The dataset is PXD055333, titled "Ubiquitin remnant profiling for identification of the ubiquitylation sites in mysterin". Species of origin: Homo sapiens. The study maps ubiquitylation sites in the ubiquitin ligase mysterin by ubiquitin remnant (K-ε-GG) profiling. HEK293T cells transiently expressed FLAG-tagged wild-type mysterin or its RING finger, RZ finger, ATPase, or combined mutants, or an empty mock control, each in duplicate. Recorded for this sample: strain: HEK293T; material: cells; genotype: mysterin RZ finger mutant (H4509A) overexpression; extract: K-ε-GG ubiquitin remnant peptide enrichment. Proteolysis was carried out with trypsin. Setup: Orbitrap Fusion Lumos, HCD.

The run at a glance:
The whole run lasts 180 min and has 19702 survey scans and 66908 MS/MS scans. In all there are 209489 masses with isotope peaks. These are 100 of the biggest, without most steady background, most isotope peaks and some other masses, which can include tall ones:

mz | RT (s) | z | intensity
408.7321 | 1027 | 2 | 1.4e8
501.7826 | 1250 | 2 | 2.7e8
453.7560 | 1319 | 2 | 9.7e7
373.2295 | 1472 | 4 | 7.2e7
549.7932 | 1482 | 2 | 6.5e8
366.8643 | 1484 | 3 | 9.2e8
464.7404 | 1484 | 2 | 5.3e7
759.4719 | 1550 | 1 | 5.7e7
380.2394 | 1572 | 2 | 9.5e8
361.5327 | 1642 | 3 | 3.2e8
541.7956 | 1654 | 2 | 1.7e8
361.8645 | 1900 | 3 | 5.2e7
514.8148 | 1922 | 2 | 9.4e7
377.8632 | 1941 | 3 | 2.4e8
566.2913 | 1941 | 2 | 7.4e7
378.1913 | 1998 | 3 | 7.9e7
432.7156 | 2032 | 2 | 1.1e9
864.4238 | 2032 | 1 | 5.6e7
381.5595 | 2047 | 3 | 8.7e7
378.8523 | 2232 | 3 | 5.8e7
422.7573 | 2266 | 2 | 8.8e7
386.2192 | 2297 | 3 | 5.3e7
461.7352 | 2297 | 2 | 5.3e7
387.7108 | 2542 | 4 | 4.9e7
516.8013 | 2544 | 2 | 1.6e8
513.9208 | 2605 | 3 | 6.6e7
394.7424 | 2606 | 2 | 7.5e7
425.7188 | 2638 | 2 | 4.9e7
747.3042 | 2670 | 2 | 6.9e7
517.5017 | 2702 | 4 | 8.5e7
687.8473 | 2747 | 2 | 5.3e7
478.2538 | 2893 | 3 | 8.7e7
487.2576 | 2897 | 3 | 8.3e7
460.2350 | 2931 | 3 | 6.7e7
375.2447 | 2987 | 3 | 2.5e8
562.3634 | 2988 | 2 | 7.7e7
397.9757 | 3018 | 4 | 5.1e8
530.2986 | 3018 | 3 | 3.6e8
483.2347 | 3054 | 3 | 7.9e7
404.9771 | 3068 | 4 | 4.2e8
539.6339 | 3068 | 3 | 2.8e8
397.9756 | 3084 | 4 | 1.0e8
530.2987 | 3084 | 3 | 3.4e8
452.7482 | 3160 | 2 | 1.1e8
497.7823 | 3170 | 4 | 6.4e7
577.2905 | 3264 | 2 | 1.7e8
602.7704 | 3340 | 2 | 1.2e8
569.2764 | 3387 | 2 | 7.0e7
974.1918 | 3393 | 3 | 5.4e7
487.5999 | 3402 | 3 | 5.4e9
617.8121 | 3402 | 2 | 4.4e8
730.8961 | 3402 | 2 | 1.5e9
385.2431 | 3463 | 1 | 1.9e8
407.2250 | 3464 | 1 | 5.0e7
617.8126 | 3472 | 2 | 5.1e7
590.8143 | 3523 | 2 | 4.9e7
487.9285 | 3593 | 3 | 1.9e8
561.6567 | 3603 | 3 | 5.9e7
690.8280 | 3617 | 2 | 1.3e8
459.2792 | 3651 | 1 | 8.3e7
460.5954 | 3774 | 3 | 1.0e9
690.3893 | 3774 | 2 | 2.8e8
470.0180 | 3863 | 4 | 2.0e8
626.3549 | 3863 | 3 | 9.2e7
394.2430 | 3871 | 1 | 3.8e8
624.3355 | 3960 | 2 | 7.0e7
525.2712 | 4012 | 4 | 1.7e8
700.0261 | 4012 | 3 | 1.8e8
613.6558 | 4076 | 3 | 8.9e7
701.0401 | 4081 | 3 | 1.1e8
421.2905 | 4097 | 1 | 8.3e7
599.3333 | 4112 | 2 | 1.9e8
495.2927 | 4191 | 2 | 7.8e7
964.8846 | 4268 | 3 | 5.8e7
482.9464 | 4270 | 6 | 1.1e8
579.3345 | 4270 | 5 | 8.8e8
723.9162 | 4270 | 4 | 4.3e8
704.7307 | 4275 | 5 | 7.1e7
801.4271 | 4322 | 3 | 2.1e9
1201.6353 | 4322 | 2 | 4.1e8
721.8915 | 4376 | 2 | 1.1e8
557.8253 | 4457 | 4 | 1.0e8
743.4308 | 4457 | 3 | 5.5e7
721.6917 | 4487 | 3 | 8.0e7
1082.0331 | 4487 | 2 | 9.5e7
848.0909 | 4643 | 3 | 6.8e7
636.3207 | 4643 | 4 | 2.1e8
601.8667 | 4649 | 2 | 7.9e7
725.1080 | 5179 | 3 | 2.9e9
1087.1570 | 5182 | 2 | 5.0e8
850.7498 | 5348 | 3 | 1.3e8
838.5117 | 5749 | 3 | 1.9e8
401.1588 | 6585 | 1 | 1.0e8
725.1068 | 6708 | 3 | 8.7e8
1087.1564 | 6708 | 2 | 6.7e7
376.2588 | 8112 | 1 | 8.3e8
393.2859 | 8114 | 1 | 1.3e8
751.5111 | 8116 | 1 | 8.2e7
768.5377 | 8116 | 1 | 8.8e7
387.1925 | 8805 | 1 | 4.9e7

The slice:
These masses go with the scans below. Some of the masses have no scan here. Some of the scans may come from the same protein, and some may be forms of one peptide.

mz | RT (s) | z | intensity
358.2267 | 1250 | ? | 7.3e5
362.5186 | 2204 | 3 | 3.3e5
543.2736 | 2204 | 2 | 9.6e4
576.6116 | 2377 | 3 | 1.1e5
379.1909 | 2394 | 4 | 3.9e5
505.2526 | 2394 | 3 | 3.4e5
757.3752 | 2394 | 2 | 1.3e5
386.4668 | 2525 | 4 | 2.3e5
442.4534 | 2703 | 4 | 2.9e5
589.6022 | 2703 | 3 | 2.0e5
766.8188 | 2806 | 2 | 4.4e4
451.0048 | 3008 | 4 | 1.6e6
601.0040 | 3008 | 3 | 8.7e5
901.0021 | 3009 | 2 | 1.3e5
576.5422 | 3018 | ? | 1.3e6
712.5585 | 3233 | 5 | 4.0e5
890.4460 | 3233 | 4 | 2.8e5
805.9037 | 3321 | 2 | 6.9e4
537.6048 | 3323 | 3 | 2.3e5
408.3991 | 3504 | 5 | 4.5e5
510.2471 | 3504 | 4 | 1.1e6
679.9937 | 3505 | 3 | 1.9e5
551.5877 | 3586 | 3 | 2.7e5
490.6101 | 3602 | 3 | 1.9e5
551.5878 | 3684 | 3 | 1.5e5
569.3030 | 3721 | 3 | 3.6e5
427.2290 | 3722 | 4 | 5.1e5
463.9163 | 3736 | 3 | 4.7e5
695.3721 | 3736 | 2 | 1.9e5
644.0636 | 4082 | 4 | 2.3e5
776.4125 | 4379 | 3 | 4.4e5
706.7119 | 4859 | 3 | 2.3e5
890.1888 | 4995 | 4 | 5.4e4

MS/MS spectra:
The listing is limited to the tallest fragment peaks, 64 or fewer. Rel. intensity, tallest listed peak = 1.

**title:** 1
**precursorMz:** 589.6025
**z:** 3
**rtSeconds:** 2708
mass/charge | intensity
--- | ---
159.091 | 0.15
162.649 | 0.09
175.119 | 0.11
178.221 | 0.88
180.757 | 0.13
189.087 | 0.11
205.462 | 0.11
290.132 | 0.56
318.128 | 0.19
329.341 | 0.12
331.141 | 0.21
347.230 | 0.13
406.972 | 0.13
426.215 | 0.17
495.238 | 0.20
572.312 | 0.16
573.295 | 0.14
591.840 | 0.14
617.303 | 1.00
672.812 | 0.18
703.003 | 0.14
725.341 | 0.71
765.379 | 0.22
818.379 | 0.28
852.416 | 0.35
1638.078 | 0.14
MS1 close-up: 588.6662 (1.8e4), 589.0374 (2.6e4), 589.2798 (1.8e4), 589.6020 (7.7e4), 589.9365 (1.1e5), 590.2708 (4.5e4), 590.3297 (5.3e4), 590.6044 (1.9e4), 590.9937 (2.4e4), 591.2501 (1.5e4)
Sequence: MWSEPFHSK[GG]SSSSR, probability 0.99
Protein: Signal peptide peptidase-like 3 (SPPL3, Q8TCT6)
Peaks accounted for:
- 175.119: y1
- 765.379: y6
- 852.416: y7
- 495.238: y8^2
- 617.303: y10^2
- 725.341: y12^2
- 818.379: y13^2
- 318.128: b2
- 672.812: y11-H2O^2
- 290.132: a2
- 159.091: immonium W

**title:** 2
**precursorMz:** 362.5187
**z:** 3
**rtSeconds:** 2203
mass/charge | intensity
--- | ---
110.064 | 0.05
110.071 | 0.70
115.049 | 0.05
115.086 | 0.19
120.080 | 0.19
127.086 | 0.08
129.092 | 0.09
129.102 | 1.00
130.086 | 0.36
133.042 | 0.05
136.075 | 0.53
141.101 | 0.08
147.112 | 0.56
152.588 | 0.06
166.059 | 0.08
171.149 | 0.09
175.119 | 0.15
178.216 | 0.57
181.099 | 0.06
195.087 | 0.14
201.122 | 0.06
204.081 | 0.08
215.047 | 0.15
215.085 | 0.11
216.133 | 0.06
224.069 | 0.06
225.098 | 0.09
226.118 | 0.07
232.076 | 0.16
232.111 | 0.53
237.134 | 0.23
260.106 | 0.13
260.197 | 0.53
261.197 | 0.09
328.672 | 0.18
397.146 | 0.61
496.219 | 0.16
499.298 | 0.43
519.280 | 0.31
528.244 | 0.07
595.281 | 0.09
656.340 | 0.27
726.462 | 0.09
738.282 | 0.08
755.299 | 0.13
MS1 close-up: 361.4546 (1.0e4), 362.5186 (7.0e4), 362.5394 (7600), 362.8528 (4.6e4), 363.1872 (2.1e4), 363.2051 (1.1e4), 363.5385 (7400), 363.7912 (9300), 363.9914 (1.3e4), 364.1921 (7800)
Sequence: AC[Carbamidomethyl]VVHGSDLK, probability 0.99
Protein: Sodium/potassium-transporting ATPase subunit alpha-1 (ATP1A1, P05023) (or a close relative)
Peaks accounted for:
- 147.112: y1
- 260.197: y2
- 519.280: y5
- 656.340: y6
- 328.672: y6^2
- 232.076: b2
- 129.102: y1-H2O
- 130.086: y1-NH3
- 204.081: a2
- 397.146: internal-HGSD
- 110.071: immonium H
- 133.042: immonium C(cam)

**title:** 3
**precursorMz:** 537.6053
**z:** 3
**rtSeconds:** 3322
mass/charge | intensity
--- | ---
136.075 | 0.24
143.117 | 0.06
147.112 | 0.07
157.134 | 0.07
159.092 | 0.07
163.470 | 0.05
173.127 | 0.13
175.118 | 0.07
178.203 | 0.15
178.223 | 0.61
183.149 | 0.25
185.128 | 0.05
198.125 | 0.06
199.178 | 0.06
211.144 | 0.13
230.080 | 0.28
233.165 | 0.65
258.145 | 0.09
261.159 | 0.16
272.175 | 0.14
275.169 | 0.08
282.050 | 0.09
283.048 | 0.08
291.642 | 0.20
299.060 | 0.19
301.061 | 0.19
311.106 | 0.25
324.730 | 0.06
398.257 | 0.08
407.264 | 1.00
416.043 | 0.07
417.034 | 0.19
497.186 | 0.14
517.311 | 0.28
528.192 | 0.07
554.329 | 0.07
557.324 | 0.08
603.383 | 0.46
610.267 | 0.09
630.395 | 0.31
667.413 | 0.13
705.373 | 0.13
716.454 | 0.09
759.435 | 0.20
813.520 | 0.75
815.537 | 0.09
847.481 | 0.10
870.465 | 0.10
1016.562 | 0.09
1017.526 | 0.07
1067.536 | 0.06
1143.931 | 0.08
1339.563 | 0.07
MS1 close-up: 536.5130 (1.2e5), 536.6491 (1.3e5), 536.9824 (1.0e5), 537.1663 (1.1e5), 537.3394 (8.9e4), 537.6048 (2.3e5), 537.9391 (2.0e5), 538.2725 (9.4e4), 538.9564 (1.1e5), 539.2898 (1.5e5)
Sequence: YM[Oxidation]WINQELK[GG]QK, probability 0.99
Protein: Kinesin-like protein KIF7 (KIF7, Q2M1P5)
Peaks accounted for:
- 147.112: y1
- 275.169: y2
- 517.311: y3
- 630.395: y4
- 759.435: y5
- 311.106: b2
- 497.186: b3
- 610.267: b4
- 258.145: y2-NH3
- 870.465: y6-NH3
- 136.075: immonium Y
- 159.092: immonium W

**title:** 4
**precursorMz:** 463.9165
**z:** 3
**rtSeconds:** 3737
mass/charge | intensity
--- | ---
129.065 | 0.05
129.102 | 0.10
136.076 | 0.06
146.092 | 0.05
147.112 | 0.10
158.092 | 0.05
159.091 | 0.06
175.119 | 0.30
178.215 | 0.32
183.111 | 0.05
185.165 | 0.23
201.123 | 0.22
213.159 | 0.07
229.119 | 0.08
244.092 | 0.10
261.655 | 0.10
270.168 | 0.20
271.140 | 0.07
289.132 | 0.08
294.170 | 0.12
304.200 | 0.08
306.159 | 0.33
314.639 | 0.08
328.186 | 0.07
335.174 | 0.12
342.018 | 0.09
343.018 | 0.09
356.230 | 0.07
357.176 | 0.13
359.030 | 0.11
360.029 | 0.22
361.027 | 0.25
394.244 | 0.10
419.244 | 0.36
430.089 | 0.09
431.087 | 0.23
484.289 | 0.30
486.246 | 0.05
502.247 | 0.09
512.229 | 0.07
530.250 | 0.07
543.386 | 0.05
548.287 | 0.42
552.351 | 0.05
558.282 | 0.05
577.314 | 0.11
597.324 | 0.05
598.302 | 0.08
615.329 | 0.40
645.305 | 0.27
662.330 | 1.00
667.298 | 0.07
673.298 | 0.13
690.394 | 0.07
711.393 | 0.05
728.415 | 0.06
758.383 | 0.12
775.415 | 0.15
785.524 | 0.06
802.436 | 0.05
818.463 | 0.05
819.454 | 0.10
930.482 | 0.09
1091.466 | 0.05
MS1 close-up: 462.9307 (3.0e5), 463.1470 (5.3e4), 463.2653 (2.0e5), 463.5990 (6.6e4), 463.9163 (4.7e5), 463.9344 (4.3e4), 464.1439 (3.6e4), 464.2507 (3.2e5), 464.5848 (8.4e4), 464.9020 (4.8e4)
Sequence: LK[GG]QMLNELMR, probability 0.99
Protein: Pericentriolar material 1 protein (PCM1, Q15154)
Peaks accounted for:
- 175.119: y1
- 306.159: y2
- 419.244: y3
- 548.287: y4
- 662.330: y5
- 775.415: y6
- 356.230: b2
- 484.289: b3
- 615.329: b4
- 728.415: b5
- 158.092: y1-NH3
- 289.132: y2-NH3
- 645.305: y5-NH3
- 758.383: y6-NH3
- 597.324: b4-H2O
- 598.302: b4-NH3
- 711.393: b5-NH3
- 244.092: internal-NE
- 357.176: internal-LNE
- 502.247: internal-K[GG]QM

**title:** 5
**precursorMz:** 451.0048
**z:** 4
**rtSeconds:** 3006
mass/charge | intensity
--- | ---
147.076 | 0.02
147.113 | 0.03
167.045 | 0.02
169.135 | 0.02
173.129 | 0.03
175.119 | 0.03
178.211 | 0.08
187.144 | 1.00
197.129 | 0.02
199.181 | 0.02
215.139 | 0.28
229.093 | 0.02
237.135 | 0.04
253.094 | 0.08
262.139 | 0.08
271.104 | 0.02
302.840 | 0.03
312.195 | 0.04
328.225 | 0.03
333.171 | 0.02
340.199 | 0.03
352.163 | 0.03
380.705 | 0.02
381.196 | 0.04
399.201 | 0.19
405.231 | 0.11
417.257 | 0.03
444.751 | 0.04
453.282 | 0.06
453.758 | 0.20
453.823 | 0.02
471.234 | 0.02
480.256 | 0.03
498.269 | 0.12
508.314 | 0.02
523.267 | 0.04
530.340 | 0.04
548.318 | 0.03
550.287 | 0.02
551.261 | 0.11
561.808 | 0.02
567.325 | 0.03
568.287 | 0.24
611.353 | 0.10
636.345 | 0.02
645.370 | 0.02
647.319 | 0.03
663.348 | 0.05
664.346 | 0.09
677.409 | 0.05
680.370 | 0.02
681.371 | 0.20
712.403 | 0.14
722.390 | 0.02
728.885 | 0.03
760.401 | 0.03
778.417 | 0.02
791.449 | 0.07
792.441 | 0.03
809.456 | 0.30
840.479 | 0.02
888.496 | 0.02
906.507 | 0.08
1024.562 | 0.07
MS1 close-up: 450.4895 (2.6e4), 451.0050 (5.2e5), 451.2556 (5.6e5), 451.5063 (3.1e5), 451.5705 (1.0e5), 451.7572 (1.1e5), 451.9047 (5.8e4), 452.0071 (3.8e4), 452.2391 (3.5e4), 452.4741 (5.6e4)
Sequence: TILPK[GG]NNPPTIVHDK, probability 0.99
Protein: Target of Myb1 membrane trafficking protein (TOM1, O60784)
Peaks accounted for:
- 147.113: y1
- 262.139: y2
- 399.201: y3
- 498.269: y4
- 611.353: y5
- 712.403: y6
- 809.456: y7
- 405.231: y7^2
- 906.507: y8
- 453.758: y8^2
- 302.840: y8^3
- 567.325: y14^3
- 215.139: b2
- 328.225: b3
- 480.256: y4-H2O
- 791.449: y7-H2O
- 888.496: y8-H2O
- 444.751: y8-H2O^2
- 728.885: y12-NH3^2
- 197.129: b2-H2O
- 187.144: a2
- 229.093: internal-NN
- 237.135: internal-VH
- 253.094: internal-HD
- 312.195: internal-PTI
- 340.199: internal-PK[GG]
- 352.163: internal-VHD
- 453.282: internal-LPK[GG]
- 471.234: internal-K[GG]NN
- 508.314: internal-PPTIV
- 548.318: internal-PTIVH
- 568.287: internal-PK[GG]NN
- 645.370: internal-PPTIVH
- 663.348: internal-PTIVHD

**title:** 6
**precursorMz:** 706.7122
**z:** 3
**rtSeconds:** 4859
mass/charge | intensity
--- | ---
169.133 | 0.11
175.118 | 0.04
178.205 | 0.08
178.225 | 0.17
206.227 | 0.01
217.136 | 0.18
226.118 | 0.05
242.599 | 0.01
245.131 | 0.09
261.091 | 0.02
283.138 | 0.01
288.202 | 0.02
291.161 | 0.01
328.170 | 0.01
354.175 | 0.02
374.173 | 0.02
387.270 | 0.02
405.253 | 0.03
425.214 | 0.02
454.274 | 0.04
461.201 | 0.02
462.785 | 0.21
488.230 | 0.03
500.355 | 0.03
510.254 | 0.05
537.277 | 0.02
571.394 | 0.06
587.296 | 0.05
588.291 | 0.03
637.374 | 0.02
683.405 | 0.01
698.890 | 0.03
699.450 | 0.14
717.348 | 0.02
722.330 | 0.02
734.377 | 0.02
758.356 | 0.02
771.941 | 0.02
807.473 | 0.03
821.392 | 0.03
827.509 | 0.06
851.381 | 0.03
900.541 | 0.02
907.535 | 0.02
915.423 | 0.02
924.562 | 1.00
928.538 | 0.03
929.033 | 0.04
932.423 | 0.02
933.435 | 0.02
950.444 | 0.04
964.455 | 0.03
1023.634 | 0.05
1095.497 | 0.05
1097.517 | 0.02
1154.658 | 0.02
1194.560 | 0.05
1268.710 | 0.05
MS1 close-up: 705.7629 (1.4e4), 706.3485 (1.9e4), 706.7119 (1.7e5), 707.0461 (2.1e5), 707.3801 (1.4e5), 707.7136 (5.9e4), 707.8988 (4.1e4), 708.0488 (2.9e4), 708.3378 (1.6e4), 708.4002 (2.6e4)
Sequence: IMESFK[GG]NMVPQQALVIR, probability 0.99
Protein: Sodium/potassium-transporting ATPase subunit alpha-1 (ATP1A1, P05023) (or a close relative)
Peaks accounted for:
- 175.118: y1
- 288.202: y2
- 387.270: y3
- 500.355: y4
- 571.394: y5
- 699.450: y6
- 827.509: y7
- 924.562: y8
- 462.785: y8^2
- 1023.634: y9
- 1154.658: y10
- 1268.710: y11
- 245.131: b2
- 374.173: b3
- 461.201: b4
- 964.455: b7
- 1095.497: b8
- 1194.560: b9
- 907.535: y8-NH3
- 454.274: y8-NH3^2
- 217.136: a2
- 226.118: internal-PQ
- 261.091: internal-ME
- 328.170: internal-MVP
- 354.175: internal-PQQ
- 425.214: internal-PQQA
- 488.230: internal-K[GG]NM
- 587.296: internal-K[GG]NMV

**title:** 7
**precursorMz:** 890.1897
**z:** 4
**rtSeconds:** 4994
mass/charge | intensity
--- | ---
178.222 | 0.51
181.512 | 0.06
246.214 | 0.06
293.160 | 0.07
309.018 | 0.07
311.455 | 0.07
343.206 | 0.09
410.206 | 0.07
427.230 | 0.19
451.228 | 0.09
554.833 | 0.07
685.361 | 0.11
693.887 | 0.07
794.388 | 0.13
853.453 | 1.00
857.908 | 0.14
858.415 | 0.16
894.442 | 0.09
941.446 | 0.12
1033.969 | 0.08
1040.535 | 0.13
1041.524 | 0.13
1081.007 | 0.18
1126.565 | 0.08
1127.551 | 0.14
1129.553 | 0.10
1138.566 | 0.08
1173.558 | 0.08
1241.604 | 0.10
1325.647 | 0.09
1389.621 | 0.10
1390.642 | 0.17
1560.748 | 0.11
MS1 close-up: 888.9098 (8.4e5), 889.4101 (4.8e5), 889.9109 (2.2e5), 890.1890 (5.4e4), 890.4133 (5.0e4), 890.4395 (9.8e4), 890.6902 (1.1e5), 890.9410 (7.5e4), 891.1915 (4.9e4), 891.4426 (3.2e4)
Sequence: SSPHASLGGFPVEK[GG]YMDVSGLASSSVPANEVPAR, probability 0.60
Protein: Homeobox protein Hox-D13 (HOXD13, P35453), if the peptide is right
Peaks accounted for:
- 343.206: y3
- 685.361: y6
- 853.453: y8
- 427.230: y8^2
- 1126.565: y11
- 794.388: b9
- 941.446: b10
- 1081.007: b20^2

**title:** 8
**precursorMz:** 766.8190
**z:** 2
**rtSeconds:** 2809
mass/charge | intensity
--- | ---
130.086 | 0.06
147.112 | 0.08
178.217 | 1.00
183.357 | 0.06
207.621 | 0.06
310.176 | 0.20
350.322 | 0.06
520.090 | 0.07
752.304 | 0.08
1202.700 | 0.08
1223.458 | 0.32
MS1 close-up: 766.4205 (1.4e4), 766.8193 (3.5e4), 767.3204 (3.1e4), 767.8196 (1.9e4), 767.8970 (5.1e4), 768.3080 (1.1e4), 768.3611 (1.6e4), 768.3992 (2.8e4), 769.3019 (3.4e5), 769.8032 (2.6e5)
Sequence: unidentified

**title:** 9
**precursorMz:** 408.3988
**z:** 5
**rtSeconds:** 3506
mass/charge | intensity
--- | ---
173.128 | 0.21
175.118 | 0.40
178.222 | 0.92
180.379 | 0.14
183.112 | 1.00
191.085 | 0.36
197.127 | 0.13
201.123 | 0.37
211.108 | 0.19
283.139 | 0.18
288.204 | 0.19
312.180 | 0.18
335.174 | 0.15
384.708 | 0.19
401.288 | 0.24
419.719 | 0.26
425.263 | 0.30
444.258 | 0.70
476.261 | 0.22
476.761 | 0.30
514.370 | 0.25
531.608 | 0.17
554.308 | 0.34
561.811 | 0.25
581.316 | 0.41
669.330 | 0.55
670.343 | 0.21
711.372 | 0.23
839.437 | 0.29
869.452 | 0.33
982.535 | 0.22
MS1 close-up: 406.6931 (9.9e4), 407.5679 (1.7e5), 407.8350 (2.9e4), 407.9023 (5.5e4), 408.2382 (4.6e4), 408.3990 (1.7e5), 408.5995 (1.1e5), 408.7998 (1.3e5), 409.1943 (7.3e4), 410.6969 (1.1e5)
Sequence: EVSMDDHK[GG]LSLDELHR, probability 0.90
Protein: Sodium/potassium-transporting ATPase subunit alpha-1 (ATP1A1, P05023)
Peaks accounted for:
- 175.118: y1
- 312.180: y2
- 425.263: y3
- 554.308: y4
- 669.330: y5
- 335.174: y5^2
- 869.452: y7
- 982.535: y8
- 211.108: b2-H2O
- 201.123: a2

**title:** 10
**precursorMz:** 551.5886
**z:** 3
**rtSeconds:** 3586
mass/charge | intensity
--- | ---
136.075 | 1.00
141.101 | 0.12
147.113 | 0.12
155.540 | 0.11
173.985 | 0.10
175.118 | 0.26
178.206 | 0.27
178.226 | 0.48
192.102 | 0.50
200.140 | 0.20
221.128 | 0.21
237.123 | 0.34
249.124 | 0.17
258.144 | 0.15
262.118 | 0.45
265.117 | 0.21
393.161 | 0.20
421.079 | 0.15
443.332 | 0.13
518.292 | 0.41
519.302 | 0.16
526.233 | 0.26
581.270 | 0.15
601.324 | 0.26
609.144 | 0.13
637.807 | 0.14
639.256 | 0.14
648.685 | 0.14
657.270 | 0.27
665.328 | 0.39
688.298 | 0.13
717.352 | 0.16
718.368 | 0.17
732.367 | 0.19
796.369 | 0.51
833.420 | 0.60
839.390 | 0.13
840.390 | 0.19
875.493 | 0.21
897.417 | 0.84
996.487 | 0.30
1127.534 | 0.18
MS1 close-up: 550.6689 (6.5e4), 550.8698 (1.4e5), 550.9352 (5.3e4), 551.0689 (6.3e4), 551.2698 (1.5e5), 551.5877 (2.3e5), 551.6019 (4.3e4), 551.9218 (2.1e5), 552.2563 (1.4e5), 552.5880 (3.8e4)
Sequence: YTFNMVTMM[Oxidation]K[GG]EK, probability 0.98
Protein: Ubiquitin carboxyl-terminal hydrolase 34 (USP34, Q70CQ2)
Peaks accounted for:
- 147.113: y1
- 518.292: y3
- 665.328: y4
- 796.369: y5
- 897.417: y6
- 996.487: y7
- 1127.534: y8
- 265.117: b2
- 526.233: b4
- 657.270: b5
- 258.144: y2-H2O
- 732.367: y5-CH4SO
- 833.420: y6-CH4SO
- 639.256: b5-H2O
- 839.390: b7-H2O
- 237.123: a2
- 221.128: internal-TF-CO
- 249.124: internal-TF
- 262.118: internal-FN
- 393.161: internal-FNM
- 136.075: immonium Y

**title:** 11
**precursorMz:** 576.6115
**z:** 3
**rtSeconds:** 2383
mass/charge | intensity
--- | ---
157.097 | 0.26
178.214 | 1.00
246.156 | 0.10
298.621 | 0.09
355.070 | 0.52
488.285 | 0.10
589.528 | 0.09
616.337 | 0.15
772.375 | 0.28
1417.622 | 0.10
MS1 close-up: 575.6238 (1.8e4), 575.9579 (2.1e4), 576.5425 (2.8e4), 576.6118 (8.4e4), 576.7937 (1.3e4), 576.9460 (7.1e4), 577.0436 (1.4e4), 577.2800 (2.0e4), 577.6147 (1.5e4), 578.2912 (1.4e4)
Sequence: SPPESENK[GG]EQLEAR, probability 0.90
Protein: Squalene monooxygenase (SQLE, Q14534)
Peaks accounted for:
- 246.156: y2
- 488.285: y4
- 616.337: y5
- 772.375: y12^2
- 157.097: a2

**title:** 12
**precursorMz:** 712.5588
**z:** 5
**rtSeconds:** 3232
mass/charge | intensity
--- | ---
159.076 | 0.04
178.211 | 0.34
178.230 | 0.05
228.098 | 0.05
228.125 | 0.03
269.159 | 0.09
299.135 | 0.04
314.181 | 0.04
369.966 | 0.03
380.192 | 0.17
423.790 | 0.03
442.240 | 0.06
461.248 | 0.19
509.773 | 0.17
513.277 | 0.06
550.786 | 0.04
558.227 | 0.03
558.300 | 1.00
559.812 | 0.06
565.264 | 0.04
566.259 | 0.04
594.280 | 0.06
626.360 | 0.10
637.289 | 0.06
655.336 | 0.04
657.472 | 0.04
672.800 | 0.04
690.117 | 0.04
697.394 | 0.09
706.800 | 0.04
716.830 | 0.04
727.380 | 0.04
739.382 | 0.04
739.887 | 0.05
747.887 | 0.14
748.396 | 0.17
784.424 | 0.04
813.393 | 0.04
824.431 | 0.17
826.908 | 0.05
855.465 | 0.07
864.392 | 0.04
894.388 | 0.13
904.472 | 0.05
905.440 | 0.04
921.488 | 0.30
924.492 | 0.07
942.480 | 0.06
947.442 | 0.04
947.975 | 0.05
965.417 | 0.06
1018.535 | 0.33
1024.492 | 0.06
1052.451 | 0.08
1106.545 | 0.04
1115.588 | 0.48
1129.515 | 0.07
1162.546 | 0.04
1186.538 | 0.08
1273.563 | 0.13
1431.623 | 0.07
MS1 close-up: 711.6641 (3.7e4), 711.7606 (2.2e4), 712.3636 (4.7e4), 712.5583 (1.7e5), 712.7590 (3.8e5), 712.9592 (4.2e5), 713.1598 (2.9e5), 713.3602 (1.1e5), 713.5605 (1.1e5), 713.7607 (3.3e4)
Sequence: GAAK[GG]AIASASASASGPC[Carbamidomethyl]VHQQPPGQPPPPQLSSHR, probability 0.90
Protein: Isoform 4 of UDP-galactose translocator (SLC35A2, P78381-4) (or a close relative)
Peaks accounted for:
- 727.380: y6
- 824.431: y7
- 921.488: y8
- 461.248: y8^2
- 1018.535: y9
- 509.773: y9^2
- 1115.588: y10
- 558.300: y10^2
- 747.887: y14^2
- 442.240: b4
- 513.277: b5
- 626.360: b6
- 697.394: b7
- 784.424: b8
- 855.465: b9
- 550.786: b12^2
- 904.472: y8-NH3
- 739.382: y14-NH3^2
- 924.492: b10-H2O
- 1024.492: b21-NH3^2
- 159.076: internal-AS
- 314.181: internal-AK[GG]
- 380.192: internal-QPPG
- 739.887: y14-NH3^2 isotope

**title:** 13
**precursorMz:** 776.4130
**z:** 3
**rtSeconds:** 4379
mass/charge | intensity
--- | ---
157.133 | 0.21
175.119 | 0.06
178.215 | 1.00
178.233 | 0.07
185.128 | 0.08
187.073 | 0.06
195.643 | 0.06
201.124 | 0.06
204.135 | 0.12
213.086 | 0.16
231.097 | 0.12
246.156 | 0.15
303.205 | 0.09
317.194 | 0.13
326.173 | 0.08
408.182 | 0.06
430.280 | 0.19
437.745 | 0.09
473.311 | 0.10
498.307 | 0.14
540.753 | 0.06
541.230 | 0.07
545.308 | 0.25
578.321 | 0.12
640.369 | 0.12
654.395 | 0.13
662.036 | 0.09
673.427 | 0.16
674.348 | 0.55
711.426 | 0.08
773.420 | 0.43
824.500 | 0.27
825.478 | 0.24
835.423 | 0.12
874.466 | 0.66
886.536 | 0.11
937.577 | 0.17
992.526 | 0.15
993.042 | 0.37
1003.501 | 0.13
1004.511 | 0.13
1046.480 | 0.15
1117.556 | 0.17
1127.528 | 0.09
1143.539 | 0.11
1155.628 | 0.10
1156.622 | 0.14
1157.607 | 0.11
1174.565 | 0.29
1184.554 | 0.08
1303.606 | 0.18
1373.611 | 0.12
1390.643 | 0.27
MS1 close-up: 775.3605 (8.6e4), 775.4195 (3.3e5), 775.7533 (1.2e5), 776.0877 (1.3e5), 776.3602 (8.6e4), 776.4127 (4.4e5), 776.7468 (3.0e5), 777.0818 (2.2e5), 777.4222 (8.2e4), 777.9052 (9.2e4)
Sequence: AIAK[GG]GVGIISEGNETVEDIAAR, probability 0.99
Protein: Sodium/potassium-transporting ATPase subunit alpha-1 (ATP1A1, P05023) (or a close relative)
Peaks accounted for:
- 175.119: y1
- 246.156: y2
- 317.194: y3
- 430.280: y4
- 545.308: y5
- 674.348: y6
- 773.420: y7
- 874.466: y8
- 1003.501: y9
- 1117.556: y10
- 1174.565: y11
- 1303.606: y12
- 1390.643: y13
- 185.128: b2
- 498.307: b4
- 654.395: b6
- 711.426: b7
- 824.500: b8
- 937.577: b9
- 1373.611: y13-NH3
- 157.133: a2
- 187.073: internal-EG
- 201.124: internal-IS
- 213.086: internal-ET-H2O
- 231.097: internal-ET
- 1004.511: y9 isotope

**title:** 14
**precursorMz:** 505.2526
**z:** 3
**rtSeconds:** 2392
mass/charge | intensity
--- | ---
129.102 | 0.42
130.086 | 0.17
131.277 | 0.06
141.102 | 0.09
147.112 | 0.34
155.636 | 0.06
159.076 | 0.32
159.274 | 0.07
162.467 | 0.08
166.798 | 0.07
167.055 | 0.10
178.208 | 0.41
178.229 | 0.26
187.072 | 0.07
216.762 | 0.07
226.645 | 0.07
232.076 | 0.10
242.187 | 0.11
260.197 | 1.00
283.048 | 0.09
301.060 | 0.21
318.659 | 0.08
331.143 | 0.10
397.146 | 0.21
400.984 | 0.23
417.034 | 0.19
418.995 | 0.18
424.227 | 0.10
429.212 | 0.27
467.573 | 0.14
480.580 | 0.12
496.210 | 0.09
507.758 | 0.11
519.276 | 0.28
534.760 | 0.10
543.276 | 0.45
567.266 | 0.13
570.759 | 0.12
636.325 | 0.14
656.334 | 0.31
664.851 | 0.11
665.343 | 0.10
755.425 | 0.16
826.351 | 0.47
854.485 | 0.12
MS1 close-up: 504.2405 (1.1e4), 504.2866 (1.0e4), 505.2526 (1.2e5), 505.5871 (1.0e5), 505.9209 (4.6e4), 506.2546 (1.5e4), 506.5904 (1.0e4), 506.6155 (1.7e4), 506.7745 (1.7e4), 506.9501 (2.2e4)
Against scan 2, the neutral mass is about 428.20 Da heavier. The peaks in common include that scan's y1, y2, y5 and y6.
Sequence: DAK[GG]AC[Carbamidomethyl]VVHGSDLK, probability 0.99
Protein: Sodium/potassium-transporting ATPase subunit alpha-1 (ATP1A1, P05023)
Peaks accounted for:
- 147.112: y1
- 260.197: y2
- 519.276: y5
- 656.334: y6
- 854.485: y8
- 507.758: y9^2
- 543.276: y10^2
- 187.072: b2
- 429.212: b3
- 129.102: y1-H2O
- 130.086: y1-NH3
- 242.187: y2-H2O
- 534.760: y10-NH3^2
- 159.076: a2
- 232.076: internal-AC[Carbamidomethyl]
- 331.143: internal-AC[Carbamidomethyl]V
- 397.146: internal-HGSD

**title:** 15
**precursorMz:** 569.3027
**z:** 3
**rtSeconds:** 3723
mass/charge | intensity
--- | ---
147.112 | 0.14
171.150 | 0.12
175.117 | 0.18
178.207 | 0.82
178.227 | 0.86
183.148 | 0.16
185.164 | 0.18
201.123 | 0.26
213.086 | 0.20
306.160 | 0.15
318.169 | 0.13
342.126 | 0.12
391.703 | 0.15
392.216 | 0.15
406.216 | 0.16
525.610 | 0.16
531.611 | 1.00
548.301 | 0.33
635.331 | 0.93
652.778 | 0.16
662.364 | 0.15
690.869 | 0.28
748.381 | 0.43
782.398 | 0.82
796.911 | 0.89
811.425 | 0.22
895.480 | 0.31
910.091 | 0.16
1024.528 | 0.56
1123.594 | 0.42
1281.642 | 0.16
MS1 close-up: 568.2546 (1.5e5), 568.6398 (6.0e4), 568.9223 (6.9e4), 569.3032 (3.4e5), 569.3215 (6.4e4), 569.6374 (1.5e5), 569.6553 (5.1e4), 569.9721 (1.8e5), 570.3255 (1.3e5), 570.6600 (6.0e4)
Sequence: LPDEKVELFSK[GG]MR, probability 0.99
Protein: Pericentriolar material 1 protein (PCM1, Q15154)
Peaks accounted for:
- 175.117: y1
- 306.160: y2
- 548.301: y3
- 635.331: y4
- 318.169: y4^2
- 782.398: y5
- 391.703: y5^2
- 895.480: y6
- 1024.528: y7
- 1123.594: y8
- 690.869: y10^2
- 748.381: y11^2
- 796.911: y12^2
- 531.611: y12^3
- 811.425: b7
- 406.216: b7^2
- 183.148: a2
- 213.086: internal-PD

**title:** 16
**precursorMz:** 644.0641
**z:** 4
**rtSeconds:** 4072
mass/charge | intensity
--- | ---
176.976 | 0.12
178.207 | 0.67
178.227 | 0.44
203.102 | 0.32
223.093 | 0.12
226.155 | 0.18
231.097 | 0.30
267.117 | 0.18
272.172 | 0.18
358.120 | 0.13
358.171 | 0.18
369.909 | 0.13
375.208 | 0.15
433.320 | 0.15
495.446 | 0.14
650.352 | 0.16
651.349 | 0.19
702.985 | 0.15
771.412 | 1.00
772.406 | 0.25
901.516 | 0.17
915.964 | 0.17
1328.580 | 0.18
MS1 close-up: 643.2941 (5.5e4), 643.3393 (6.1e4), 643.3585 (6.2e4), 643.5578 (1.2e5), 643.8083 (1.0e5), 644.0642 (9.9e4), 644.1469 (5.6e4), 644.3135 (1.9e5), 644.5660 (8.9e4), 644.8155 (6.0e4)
Sequence: TEYMAFPKPFESSSSIGAEK[GG]PR, probability 0.60
Protein: Pericentriolar material 1 protein (PCM1, Q15154), if the peptide is right
Peaks accounted for:
- 272.172: y2
- 771.412: y6
- 915.964: y16^2
- 231.097: b2
- 203.102: a2

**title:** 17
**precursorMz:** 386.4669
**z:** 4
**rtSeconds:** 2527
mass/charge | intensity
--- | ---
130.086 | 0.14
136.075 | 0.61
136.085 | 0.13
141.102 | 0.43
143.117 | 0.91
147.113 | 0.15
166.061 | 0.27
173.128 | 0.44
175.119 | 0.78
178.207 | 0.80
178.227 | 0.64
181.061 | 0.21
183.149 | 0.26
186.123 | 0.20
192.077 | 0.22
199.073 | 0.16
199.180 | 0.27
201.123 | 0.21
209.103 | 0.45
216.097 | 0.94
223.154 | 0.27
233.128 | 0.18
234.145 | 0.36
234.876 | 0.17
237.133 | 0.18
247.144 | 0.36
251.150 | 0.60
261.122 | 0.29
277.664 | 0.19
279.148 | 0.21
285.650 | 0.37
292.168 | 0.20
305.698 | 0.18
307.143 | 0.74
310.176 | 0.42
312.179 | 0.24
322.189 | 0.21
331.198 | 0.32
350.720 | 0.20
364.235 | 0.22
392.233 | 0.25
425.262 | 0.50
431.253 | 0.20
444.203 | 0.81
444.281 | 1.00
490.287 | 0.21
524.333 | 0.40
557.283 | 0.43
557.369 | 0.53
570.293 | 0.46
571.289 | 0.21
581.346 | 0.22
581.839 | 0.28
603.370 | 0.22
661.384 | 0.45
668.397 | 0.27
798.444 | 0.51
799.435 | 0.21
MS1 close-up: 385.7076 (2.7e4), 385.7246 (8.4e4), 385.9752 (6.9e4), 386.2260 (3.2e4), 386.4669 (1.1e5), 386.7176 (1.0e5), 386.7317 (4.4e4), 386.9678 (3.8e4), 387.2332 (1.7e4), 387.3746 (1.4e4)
Sequence: K[GG]YPEKLIIHC[Carbamidomethyl]K, probability 0.70; KYPEK[GG]LIIHC[Carbamidomethyl]K, probability 0.25
The peaks do not settle the modification site.
Protein: Myotubularin-related protein 12 (MTMR12, Q9C0I1)
Peaks accounted for (top candidate):
- 147.113: y1
- 307.143: y2
- 444.203: y3
- 557.283: y4
- 279.148: y4^2
- 392.233: y6^2
- 130.086: y1-NH3
- 136.075: immonium Y

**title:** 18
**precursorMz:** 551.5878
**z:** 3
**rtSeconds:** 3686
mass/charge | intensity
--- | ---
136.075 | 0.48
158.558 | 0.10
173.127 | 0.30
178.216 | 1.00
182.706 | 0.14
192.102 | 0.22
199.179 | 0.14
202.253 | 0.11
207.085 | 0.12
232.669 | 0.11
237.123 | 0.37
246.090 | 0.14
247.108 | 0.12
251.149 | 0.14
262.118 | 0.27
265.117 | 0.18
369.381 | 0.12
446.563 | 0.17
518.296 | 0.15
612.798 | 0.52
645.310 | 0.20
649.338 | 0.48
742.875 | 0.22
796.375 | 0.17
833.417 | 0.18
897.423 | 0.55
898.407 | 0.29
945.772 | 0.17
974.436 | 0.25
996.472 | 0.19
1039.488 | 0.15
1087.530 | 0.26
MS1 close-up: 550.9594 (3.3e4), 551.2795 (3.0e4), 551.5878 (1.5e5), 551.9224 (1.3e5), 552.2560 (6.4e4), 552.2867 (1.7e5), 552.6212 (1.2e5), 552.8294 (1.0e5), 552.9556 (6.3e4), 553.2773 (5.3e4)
The same precursor as scan 10, but 2 min later. A modification may sit on another residue here, which would move the fragments between the two sites. Shared peaks include that scan's b2, y3, y5 and y6.
Sequence: YTFNMVTM[Oxidation]MK[GG]EK, probability 0.80; YTFNMVTM[Oxidation]MKEK[GG], probability 0.10
The peaks do not settle the modification site.
Protein: Ubiquitin carboxyl-terminal hydrolase 34 (USP34, Q70CQ2)
Peaks accounted for (top candidate):
- 518.296: y3
- 649.338: y4
- 796.375: y5
- 897.423: y6
- 265.117: b2
- 247.108: b2-H2O
- 237.123: a2
- 136.075: immonium Y

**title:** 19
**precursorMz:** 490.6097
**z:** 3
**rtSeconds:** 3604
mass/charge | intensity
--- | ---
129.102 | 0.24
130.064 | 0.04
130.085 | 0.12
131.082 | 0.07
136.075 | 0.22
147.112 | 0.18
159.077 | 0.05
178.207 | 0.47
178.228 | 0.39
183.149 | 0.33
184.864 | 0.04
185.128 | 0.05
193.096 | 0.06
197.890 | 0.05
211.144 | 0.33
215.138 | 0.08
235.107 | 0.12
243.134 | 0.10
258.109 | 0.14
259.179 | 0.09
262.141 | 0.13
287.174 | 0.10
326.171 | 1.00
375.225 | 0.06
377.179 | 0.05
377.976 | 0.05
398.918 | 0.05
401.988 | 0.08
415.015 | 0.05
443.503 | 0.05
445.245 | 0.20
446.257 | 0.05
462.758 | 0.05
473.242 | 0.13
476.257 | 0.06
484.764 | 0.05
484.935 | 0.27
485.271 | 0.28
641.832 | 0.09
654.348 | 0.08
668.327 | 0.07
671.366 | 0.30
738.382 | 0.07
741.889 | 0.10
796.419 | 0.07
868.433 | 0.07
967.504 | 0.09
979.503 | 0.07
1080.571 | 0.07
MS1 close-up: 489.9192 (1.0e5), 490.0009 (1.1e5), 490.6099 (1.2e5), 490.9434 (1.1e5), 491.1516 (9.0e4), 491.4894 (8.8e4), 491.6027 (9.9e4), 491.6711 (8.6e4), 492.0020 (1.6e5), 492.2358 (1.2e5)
Sequence: not identified

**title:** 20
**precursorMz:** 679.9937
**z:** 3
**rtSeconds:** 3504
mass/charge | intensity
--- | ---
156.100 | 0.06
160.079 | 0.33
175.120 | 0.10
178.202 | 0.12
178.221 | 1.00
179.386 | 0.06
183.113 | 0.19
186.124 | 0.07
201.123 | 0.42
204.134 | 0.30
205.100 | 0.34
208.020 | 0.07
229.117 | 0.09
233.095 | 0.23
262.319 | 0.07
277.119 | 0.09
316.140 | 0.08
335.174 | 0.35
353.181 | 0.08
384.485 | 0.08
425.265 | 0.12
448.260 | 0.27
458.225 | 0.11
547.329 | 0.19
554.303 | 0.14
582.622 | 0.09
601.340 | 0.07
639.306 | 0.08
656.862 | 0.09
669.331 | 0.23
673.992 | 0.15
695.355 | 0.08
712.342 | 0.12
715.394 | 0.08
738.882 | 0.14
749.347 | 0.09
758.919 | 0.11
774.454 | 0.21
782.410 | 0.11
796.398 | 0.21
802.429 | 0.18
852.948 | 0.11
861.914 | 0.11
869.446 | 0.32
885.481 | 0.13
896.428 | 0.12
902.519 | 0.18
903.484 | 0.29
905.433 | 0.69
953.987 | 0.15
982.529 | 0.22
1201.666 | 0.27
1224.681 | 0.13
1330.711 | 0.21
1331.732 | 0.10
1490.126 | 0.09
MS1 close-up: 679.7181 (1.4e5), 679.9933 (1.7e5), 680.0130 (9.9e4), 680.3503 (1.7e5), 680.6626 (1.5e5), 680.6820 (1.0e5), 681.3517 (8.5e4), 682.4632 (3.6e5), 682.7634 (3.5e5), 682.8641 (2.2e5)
The same neutral mass as scan 9, in a different charge state and at about the same time. Recurring here: that scan's y1, y3, y4, y5, y5^2, y7 and y8.
Sequence: EVSMDDHK[GG]LSLDELHR, probability 0.99
Protein: Sodium/potassium-transporting ATPase subunit alpha-1 (ATP1A1, P05023)
Peaks accounted for:
- 175.120: y1
- 425.265: y3
- 554.303: y4
- 669.331: y5
- 335.174: y5^2
- 782.410: y6
- 869.446: y7
- 982.529: y8
- 1224.681: y9
- 738.882: y11^2
- 796.398: y12^2
- 861.914: y13^2
- 905.433: y14^2
- 229.117: b2
- 896.428: y14-H2O^2
- 201.123: a2
- 673.992: precursor-H2O^3

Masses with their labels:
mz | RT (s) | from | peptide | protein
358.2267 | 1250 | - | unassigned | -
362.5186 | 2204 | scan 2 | AC[Carbamidomethyl]VVHGSDLK | ATP1A1 (or a close relative)
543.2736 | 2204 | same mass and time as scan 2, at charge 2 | AC[Carbamidomethyl]VVHGSDLK | ATP1A1 (or a close relative)
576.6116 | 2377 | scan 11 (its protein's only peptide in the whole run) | SPPESENK[GG]EQLEAR | SQLE (rests on one peptide)
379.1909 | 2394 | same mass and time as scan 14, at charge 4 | DAK[GG]AC[Carbamidomethyl]VVHGSDLK | ATP1A1
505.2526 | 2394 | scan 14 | DAK[GG]AC[Carbamidomethyl]VVHGSDLK | ATP1A1
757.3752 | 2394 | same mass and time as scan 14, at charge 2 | DAK[GG]AC[Carbamidomethyl]VVHGSDLK | ATP1A1
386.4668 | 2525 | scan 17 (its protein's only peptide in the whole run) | K[GG]YPEKLIIHC[Carbamidomethyl]K (site uncertain) | MTMR12 (rests on one peptide)
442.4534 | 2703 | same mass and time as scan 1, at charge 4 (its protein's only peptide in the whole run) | MWSEPFHSK[GG]SSSSR | SPPL3 (rests on one peptide)
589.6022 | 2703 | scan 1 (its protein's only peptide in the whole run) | MWSEPFHSK[GG]SSSSR | SPPL3 (rests on one peptide)
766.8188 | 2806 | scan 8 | unassigned | -
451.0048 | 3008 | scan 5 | TILPK[GG]NNPPTIVHDK | TOM1
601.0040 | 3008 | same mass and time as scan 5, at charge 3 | TILPK[GG]NNPPTIVHDK | TOM1
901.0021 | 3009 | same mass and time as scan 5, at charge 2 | TILPK[GG]NNPPTIVHDK | TOM1
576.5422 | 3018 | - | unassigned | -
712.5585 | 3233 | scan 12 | GAAK[GG]AIASASASASGPC[Carbamidomethyl]VHQQPPGQPPPPQLSSHR | SLC35A2 (or a close relative)
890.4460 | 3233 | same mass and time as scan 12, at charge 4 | GAAK[GG]AIASASASASGPC[Carbamidomethyl]VHQQPPGQPPPPQLSSHR | SLC35A2 (or a close relative)
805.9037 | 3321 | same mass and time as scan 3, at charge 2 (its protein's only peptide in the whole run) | YM[Oxidation]WINQELK[GG]QK | KIF7 (rests on one peptide)
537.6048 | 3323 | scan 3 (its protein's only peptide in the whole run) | YM[Oxidation]WINQELK[GG]QK | KIF7 (rests on one peptide)
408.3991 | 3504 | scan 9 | EVSMDDHK[GG]LSLDELHR | ATP1A1
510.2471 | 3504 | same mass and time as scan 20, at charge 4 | EVSMDDHK[GG]LSLDELHR | ATP1A1
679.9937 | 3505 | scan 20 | EVSMDDHK[GG]LSLDELHR | ATP1A1
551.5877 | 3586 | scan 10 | YTFNMVTMM[Oxidation]K[GG]EK | USP34
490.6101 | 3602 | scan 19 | unassigned | -
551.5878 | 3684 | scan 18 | YTFNMVTM[Oxidation]MK[GG]EK (site uncertain) | USP34
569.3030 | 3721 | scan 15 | LPDEKVELFSK[GG]MR | PCM1
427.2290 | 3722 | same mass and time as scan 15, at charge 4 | LPDEKVELFSK[GG]MR | PCM1
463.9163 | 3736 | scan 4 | LK[GG]QMLNELMR | PCM1
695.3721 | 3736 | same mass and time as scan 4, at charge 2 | LK[GG]QMLNELMR | PCM1
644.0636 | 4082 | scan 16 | TEYMAFPKPFESSSSIGAEK[GG]PR (uncertain) | PCM1, if the peptide is right
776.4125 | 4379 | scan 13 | AIAK[GG]GVGIISEGNETVEDIAAR | ATP1A1 (or a close relative)
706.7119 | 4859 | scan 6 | IMESFK[GG]NMVPQQALVIR | ATP1A1 (or a close relative)
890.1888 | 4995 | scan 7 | SSPHASLGGFPVEK[GG]YMDVSGLASSSVPANEVPAR (uncertain) | HOXD13, if the peptide is right

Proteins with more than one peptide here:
- Scans 2, 6, 9, 13, 14 and 20: 5 peptides of Sodium/potassium-transporting ATPase subunit alpha-1 (ATP1A1, P05023). These scans cover residues 38-53, 157-173, 626-647 and 659-671 of its 1023 residues. 3 of the peptides could also come from a close relative.
- Scans 4 and 15: 2 peptides of Pericentriolar material 1 protein (PCM1, Q15154). These scans cover residues 389-401 and 1075-1084 of its 2024 residues. Scan 16 may belong here too.